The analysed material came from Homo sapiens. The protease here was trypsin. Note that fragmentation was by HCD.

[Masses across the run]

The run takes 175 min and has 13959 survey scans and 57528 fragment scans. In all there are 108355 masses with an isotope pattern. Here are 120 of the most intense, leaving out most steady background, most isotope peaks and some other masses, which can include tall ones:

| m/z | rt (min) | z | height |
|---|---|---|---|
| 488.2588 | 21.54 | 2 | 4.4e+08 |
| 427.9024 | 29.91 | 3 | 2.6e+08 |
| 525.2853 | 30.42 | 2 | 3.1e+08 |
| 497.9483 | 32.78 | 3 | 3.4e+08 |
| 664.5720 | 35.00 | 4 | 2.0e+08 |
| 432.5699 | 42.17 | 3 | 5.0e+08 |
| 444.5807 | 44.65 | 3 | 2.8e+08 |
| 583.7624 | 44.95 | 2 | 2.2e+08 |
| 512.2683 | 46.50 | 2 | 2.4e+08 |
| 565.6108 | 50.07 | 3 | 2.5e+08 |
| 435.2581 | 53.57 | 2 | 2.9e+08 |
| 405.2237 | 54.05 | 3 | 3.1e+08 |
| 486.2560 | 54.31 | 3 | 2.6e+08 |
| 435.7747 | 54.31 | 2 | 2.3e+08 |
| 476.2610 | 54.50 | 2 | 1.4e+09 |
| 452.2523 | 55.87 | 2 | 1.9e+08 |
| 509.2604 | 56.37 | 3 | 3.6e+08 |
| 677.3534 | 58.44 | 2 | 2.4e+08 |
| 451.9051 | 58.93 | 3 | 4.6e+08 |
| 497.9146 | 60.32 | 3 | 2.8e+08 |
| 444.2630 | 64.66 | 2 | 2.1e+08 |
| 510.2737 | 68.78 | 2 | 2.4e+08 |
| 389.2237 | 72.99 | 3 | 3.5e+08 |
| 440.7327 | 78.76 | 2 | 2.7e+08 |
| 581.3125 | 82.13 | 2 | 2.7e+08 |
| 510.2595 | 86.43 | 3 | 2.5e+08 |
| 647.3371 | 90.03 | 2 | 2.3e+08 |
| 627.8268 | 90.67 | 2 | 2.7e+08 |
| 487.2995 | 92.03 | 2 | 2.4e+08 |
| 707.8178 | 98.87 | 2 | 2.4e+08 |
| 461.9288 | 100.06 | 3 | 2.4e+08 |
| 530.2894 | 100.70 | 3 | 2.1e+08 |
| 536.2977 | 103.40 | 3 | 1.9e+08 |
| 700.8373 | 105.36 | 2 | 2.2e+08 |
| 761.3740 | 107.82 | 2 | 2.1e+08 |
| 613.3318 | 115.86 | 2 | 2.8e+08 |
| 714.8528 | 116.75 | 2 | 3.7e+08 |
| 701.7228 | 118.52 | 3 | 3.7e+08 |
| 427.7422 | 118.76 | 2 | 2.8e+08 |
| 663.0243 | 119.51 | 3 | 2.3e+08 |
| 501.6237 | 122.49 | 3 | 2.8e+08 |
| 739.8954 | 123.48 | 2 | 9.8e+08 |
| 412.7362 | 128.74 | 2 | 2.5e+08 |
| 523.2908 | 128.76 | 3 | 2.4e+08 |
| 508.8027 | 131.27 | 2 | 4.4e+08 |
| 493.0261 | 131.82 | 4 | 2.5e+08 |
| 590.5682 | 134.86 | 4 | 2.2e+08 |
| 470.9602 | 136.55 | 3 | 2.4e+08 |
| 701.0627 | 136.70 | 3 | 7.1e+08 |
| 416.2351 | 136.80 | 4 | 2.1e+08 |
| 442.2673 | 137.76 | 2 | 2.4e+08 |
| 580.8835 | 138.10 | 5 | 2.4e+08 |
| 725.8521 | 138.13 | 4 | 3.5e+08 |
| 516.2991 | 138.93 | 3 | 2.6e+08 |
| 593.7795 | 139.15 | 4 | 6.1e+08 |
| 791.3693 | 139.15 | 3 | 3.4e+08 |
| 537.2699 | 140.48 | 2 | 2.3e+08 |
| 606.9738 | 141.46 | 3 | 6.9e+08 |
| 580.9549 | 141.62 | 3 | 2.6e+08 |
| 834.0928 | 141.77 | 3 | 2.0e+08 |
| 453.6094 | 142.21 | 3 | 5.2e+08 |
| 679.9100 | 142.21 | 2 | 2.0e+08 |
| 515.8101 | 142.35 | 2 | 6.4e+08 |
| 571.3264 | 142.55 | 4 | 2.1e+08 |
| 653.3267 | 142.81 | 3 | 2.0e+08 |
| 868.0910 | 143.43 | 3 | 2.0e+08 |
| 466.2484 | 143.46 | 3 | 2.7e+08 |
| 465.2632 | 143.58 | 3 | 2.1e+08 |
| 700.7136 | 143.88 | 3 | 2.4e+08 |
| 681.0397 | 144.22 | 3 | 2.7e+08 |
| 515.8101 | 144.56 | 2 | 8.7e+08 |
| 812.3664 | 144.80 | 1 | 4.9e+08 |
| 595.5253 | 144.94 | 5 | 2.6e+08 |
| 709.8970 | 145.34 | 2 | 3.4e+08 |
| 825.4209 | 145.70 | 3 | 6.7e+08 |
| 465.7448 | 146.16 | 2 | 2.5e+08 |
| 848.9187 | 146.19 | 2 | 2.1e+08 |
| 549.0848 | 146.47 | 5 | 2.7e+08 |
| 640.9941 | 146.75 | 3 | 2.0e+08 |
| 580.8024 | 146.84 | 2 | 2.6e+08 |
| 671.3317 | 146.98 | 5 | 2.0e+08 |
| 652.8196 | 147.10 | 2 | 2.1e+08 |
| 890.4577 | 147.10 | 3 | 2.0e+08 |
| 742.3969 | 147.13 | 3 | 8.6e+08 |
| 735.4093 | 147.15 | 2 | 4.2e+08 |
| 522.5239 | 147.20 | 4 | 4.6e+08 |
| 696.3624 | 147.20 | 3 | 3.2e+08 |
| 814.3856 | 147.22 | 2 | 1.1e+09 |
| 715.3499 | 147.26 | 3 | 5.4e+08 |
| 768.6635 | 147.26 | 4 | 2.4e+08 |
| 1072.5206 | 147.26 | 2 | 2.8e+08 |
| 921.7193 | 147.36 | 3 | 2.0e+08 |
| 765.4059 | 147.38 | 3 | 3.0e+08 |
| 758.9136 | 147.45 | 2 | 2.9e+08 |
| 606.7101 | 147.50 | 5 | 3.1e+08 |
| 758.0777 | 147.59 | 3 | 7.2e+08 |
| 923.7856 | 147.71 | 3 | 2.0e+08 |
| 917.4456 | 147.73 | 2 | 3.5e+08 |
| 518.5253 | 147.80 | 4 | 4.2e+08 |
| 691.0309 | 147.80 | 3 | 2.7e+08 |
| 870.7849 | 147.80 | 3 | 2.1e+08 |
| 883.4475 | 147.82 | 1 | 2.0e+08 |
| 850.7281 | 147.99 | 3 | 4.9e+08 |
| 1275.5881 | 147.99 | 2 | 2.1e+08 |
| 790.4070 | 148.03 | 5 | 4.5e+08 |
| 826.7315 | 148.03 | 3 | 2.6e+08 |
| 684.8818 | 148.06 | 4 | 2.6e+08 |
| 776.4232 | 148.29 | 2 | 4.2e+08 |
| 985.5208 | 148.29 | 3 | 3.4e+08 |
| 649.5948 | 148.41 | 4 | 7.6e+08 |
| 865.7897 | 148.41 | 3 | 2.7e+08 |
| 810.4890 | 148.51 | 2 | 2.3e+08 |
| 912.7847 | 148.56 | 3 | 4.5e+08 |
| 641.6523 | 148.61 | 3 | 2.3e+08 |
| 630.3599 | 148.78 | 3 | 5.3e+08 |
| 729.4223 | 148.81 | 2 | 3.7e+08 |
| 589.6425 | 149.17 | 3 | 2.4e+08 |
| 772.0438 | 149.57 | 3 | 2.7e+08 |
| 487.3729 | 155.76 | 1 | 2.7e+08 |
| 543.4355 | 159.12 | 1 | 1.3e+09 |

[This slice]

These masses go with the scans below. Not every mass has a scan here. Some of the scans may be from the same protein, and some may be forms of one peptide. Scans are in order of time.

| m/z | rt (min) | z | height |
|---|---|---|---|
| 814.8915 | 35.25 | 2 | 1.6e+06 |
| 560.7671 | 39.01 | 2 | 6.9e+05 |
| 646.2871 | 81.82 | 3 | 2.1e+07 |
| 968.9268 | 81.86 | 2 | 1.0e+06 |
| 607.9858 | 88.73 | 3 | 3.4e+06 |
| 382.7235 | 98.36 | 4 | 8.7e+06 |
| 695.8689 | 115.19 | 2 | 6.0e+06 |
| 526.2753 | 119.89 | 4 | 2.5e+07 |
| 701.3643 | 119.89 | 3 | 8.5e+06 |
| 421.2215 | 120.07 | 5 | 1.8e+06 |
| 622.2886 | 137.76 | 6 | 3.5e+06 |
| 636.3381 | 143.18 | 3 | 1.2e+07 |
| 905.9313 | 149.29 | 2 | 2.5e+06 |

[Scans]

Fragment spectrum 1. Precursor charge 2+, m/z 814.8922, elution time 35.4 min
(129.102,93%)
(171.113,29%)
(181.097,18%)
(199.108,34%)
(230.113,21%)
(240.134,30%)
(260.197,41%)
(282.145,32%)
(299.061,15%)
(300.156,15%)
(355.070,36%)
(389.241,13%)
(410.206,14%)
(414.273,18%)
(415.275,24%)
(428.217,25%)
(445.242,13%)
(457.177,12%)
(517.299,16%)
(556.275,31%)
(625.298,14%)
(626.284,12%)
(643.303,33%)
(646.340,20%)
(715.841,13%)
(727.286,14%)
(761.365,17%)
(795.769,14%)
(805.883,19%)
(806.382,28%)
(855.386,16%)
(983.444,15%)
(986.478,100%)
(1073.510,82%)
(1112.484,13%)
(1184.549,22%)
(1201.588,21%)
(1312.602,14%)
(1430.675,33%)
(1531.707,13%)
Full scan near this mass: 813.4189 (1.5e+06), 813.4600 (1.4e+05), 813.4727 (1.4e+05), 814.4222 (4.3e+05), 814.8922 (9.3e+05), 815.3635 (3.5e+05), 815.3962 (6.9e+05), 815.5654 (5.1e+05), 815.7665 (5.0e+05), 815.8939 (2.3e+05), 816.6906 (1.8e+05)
Rank 1: PTTQQSPQDEQEKL (0.99)
Protein: Vacuolar protein sorting-associated protein 35 (VPS35, Q96QK1)
Identified fragments: y2 = 260.197, y3 = 389.241, y4 = 517.299, y5 = 646.340, y6 = 761.365, y8 = 986.478, y9 = 1073.510, y12 = 1430.675, y12²⁺ = 715.841, y13 = 1531.707, b2 = 199.108, b3 = 300.156, b4 = 428.217, b5 = 556.275, b6 = 643.303, b9 = 983.444, b10 = 1112.484, y10-NH3 = 1184.549, y11-NH3 = 1312.602, b2-H2O = 181.097, b3-H2O = 282.145, b4-H2O = 410.206, b6-H2O = 625.298, b6-NH3 = 626.284, a2 = 171.113, p-H2O²⁺ = 805.883, p-NH3²⁺ = 806.382, int(TQ) = 230.113, int(PQDEQE) = 727.286

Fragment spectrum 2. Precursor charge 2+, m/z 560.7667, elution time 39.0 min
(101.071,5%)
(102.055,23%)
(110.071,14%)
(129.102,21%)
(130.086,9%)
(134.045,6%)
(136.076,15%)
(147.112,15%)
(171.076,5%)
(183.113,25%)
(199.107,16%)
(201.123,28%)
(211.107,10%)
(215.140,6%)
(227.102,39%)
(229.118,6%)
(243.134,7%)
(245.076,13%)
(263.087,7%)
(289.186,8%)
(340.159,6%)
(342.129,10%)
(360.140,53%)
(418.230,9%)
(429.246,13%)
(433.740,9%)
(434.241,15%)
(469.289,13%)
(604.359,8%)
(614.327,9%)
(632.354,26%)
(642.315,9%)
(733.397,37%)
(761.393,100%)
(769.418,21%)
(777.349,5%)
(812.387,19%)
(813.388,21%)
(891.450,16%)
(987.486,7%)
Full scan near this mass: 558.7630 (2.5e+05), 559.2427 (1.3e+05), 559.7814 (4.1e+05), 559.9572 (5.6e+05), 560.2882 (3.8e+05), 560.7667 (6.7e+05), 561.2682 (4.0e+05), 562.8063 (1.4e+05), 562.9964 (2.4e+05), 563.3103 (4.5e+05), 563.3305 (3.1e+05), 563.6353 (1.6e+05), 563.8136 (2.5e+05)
Rank 1: RLAQYEPED (0.99)
Protein: Leucine zipper transcription factor-like protein 1 (LZTFL1, Q9NQ48)
Identified fragments: y1 = 134.045, y2 = 263.087, y3 = 360.140, b4 = 469.289, b5 = 632.354, b6 = 761.393, b8 = 987.486, y2-H2O = 245.076, y3-H2O = 342.129, a5 = 604.359, a6 = 733.397, imm. Q = 101.071, imm. E = 102.055, imm. Y = 136.076

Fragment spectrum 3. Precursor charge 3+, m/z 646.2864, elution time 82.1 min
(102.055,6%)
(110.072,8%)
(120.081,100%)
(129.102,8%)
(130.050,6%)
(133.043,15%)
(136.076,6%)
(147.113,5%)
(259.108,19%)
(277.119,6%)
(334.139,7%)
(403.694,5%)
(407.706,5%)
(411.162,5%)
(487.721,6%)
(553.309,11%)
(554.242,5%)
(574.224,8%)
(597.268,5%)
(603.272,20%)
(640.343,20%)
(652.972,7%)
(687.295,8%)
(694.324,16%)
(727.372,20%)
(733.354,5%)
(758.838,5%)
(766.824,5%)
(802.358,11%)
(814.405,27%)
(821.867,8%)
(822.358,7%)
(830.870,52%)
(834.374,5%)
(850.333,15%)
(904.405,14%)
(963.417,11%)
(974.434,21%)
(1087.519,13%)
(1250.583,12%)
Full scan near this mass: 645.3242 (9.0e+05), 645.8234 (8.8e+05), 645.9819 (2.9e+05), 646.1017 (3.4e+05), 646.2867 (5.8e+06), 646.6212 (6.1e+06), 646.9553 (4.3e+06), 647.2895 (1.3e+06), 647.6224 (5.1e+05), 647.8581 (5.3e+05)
Rank 1: (+42.01)-SFGSEHYLC(+57.02)SSSSYRK (0.99)
Protein: Alpha-internexin (INA, Q16352)
Identified fragments: y1 = 147.113, y4 = 553.309, y5 = 640.343, y6 = 727.372, y7 = 814.405, y7²⁺ = 407.706, y8 = 974.434, y8²⁺ = 487.721, y9 = 1087.519, y10 = 1250.583, y11²⁺ = 694.324, y12²⁺ = 758.838, y13²⁺ = 802.358, y14²⁺ = 830.870, y15²⁺ = 904.405, y15³⁺ = 603.272, b1 = 130.050, b2 = 277.119, b3 = 334.139, b7 = 850.333, b8 = 963.417, y1-H2O = 129.102, y14-H2O²⁺ = 821.867, y14-NH3²⁺ = 822.358, b2-H2O = 259.108, a1 = 102.055, int(GSEH) = 411.162, imm. H = 110.072, imm. F = 120.081, imm. C(cam) = 133.043, imm. Y = 136.076

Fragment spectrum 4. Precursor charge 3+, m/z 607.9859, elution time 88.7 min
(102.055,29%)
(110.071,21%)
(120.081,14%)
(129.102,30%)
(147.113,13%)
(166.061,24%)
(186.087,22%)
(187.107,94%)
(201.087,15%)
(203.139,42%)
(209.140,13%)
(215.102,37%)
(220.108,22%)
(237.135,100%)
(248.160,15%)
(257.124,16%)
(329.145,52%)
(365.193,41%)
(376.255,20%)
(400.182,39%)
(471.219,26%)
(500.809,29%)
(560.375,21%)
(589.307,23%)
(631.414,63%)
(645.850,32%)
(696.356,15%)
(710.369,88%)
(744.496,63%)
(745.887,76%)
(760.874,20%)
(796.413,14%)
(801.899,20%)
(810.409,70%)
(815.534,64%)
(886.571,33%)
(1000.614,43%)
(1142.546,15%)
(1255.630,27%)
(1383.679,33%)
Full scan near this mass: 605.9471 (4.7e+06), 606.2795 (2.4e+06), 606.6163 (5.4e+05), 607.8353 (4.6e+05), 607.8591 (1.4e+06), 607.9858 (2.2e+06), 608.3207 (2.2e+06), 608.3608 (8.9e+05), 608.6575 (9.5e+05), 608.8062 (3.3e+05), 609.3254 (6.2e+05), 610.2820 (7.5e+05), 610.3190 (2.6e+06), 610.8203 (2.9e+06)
Rank 1: VHQLETQNRALEAELA (0.90)
Protein: Alpha-internexin (INA, Q16352)
Identified fragments: y2 = 203.139, b2 = 237.135, b3 = 365.193, b10²⁺ = 589.307, b11²⁺ = 645.850, b12²⁺ = 710.369, b13²⁺ = 745.887, b14²⁺ = 810.409, b14-NH3²⁺ = 801.899, a2 = 209.140, imm. E = 102.055, imm. H = 110.071

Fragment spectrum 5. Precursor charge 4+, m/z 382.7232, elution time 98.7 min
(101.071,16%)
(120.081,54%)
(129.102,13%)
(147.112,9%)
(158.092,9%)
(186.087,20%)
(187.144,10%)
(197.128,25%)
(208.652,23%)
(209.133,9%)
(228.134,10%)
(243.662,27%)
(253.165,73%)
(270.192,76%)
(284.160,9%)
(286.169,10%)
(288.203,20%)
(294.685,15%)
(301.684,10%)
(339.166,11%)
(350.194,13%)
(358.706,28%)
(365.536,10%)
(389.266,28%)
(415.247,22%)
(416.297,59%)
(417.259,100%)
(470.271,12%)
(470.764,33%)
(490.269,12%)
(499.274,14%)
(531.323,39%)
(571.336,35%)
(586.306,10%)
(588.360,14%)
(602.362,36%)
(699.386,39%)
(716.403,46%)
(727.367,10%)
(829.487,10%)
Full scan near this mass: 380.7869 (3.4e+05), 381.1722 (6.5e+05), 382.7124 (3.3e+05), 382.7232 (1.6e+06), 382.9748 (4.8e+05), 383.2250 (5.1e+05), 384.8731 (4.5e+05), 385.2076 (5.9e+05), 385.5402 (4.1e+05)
Rank 1: none found

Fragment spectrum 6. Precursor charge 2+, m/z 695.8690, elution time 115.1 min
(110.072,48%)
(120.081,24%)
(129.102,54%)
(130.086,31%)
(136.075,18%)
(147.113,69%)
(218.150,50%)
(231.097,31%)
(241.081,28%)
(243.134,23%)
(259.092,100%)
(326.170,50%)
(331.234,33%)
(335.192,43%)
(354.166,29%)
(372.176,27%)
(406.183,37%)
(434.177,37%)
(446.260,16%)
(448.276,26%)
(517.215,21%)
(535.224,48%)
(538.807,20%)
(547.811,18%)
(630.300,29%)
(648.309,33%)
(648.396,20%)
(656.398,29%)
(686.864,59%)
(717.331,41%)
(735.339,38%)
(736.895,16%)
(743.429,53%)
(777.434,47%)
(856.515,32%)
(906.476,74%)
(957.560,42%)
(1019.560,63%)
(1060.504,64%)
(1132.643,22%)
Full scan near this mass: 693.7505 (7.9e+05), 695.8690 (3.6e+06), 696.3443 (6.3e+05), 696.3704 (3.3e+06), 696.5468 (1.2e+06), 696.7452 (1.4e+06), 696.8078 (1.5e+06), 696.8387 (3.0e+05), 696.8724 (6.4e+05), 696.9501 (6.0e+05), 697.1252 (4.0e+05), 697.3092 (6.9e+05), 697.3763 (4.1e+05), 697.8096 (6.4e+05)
Rank 1: EEILEETVISTK (0.99)
Protein: Alpha-internexin (INA, Q16352)
Identified fragments: y1 = 147.113, y3 = 335.192, y4 = 448.276, y6 = 648.396, y7 = 777.434, y8 = 906.476, y9 = 1019.560, y10 = 1132.643, b2 = 259.092, b3 = 372.176, y1-H2O = 129.102, y1-NH3 = 130.086, b2-H2O = 241.081, b3-H2O = 354.166, a2 = 231.097, p-H2O²⁺ = 686.864, int(EI) = 243.134

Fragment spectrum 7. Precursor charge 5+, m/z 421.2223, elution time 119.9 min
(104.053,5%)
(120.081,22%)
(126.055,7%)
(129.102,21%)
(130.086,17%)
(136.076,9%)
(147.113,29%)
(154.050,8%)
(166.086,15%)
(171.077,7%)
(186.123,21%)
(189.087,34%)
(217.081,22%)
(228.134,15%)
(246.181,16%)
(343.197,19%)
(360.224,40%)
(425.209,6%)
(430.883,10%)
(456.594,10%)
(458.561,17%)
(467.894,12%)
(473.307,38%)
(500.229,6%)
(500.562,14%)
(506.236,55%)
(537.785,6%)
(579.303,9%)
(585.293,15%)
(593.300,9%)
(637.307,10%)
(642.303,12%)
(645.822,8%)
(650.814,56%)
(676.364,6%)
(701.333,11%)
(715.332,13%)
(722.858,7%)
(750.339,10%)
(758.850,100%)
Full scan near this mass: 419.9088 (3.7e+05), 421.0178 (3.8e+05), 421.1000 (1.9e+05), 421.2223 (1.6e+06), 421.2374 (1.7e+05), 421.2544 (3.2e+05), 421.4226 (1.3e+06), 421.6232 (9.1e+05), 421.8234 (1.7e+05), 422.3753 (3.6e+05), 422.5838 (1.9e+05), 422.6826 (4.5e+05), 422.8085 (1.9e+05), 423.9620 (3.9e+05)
Rank 1: SEMARHLREYQDLLNVK (0.99)
Protein: Alpha-internexin (INA, Q16352)
Identified fragments: y1 = 147.113, y2 = 246.181, y3 = 360.224, y4 = 473.307, b2 = 217.081, b10²⁺ = 637.307, b10³⁺ = 425.209, b11²⁺ = 701.333, b11³⁺ = 467.894, b12²⁺ = 758.850, b12³⁺ = 506.236, y1-H2O = 129.102, y1-NH3 = 130.086, y3-NH3 = 343.197, b12-NH3²⁺ = 750.339, a2 = 189.087, int(LN) = 228.134, imm. M = 104.053, imm. Y = 136.076

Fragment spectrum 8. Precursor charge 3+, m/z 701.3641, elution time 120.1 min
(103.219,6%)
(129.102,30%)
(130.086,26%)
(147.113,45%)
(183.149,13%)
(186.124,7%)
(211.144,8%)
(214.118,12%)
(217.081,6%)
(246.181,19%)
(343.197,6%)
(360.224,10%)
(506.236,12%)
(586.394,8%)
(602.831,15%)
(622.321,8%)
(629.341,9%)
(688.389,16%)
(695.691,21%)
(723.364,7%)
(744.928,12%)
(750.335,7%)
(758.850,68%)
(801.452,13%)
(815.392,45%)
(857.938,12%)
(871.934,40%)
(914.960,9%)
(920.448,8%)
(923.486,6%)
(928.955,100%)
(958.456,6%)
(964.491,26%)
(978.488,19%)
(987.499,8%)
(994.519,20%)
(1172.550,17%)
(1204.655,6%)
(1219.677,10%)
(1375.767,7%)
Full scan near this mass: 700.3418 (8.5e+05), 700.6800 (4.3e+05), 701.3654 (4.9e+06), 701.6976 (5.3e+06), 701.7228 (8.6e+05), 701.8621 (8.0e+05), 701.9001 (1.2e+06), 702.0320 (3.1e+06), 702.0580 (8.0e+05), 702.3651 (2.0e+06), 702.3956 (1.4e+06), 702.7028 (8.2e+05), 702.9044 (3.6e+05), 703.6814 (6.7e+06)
Same neutral mass as scan 7, in a different charge state and at about the same time. The peaks in common include scan 7's b2, b12²⁺, y1, y2 and y3.
Rank 1: SEMARHLREYQDLLNVK (0.90)
Protein: Alpha-internexin (INA, Q16352)
Identified fragments: y1 = 147.113, y2 = 246.181, y3 = 360.224, y5 = 586.394, y15³⁺ = 629.341, b2 = 217.081, b12²⁺ = 758.850, b13²⁺ = 815.392, b14²⁺ = 871.934, b15²⁺ = 928.955, b16²⁺ = 978.488, y1-H2O = 129.102, y1-NH3 = 130.086, y3-NH3 = 343.197, b12-NH3²⁺ = 750.335, b15-NH3²⁺ = 920.448, p-NH3³⁺ = 695.691, int(NV-CO) = 186.124, int(NV) = 214.118

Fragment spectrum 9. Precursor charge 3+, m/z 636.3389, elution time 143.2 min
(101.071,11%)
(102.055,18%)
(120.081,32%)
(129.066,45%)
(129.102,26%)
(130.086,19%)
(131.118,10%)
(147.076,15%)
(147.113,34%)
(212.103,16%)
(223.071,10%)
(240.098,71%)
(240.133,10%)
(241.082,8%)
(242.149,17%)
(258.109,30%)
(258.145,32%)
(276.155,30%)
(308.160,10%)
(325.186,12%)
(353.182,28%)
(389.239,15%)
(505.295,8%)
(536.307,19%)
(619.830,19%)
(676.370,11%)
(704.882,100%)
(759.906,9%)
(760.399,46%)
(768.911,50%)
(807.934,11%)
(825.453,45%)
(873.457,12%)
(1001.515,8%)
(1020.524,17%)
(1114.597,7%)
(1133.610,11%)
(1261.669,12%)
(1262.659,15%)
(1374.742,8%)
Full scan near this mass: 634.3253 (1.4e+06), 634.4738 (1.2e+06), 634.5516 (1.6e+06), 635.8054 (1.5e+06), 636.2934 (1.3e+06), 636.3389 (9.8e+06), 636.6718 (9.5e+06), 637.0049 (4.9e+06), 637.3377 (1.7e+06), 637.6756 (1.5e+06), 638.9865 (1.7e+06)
Rank 1: EQLQGLNDRFAVFIEK (0.99)
Protein: Alpha-internexin (INA, Q16352)
Identified fragments: y1 = 147.113, y2 = 276.155, y3 = 389.239, y4 = 536.307, y8²⁺ = 505.295, y10²⁺ = 619.830, y11²⁺ = 676.370, y12²⁺ = 704.882, y13²⁺ = 768.911, y14²⁺ = 825.453, b2 = 258.109, y1-H2O = 129.102, y1-NH3 = 130.086, y2-H2O = 258.145, y13-H2O²⁺ = 759.906, y13-NH3²⁺ = 760.399, b2-H2O = 240.098, b2-NH3 = 241.082, b3-H2O = 353.182, a1 = 102.055, int(QL) = 242.149, imm. Q = 101.071, imm. F = 120.081

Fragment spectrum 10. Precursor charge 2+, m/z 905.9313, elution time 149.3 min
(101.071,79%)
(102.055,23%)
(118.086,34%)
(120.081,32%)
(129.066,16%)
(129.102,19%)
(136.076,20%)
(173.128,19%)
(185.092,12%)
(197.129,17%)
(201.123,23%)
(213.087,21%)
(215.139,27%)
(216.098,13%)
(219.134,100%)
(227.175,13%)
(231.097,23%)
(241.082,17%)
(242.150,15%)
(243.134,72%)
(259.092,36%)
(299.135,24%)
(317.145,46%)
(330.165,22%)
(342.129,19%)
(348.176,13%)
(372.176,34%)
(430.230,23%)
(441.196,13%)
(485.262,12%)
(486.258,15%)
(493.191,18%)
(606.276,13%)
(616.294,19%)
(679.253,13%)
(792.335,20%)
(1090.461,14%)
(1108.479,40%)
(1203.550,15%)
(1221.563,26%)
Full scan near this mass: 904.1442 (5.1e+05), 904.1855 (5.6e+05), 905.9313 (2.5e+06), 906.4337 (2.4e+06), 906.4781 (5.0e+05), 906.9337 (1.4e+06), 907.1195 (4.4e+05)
Rank 1: TSQIGESFEEILEETV (0.99)
Protein: Alpha-internexin (INA, Q16352)
Identified fragments: y1 = 118.086, y2 = 219.134, y3 = 348.176, b3 = 317.145, b4 = 430.230, b6 = 616.294, b10 = 1108.479, b11 = 1221.563, y2-H2O = 201.123, y3-H2O = 330.165, b3-H2O = 299.135, b10-H2O = 1090.461, b11-H2O = 1203.550, int(ET-H2O) = 213.087, int(EI-CO) = 215.139, int(SQ) = 216.098, int(IL) = 227.175, int(ET) = 231.097, int(EE-H2O) = 241.082, int(QI) = 242.150, int(EI) = 243.134, int(EE) = 259.092, int(EEI) = 372.176, int(EEIL) = 485.262, int(ESFE) = 493.191, imm. Q = 101.071, imm. E = 102.055, imm. F = 120.081

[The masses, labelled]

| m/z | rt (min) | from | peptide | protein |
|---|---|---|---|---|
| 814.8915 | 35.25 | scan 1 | PTTQQSPQDEQEKL | VPS35 |
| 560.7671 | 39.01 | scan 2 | RLAQYEPED | LZTFL1 |
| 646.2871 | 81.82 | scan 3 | (+42.01)-SFGSEHYLC(+57.02)SSSSYRK | INA |
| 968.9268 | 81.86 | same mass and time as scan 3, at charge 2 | (+42.01)-SFGSEHYLC(+57.02)SSSSYRK | INA |
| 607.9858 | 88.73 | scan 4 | VHQLETQNRALEAELA | INA |
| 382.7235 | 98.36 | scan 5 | unknown | - |
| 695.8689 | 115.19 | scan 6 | EEILEETVISTK | INA |
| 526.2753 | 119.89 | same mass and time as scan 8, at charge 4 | SEMARHLREYQDLLNVK | INA |
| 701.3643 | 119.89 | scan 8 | SEMARHLREYQDLLNVK | INA |
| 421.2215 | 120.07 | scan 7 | SEMARHLREYQDLLNVK | INA |
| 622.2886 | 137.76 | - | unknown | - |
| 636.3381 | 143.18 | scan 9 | EQLQGLNDRFAVFIEK | INA |
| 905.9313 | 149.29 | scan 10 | TSQIGESFEEILEETV | INA |

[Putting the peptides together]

- Scans 3, 4, 6, 7, 8, 9 and 10: 6 peptides of Alpha-internexin (INA, Q16352). These scans cover residues 2-17, 96-127, 370-386 and 463-482 of its 499 residues.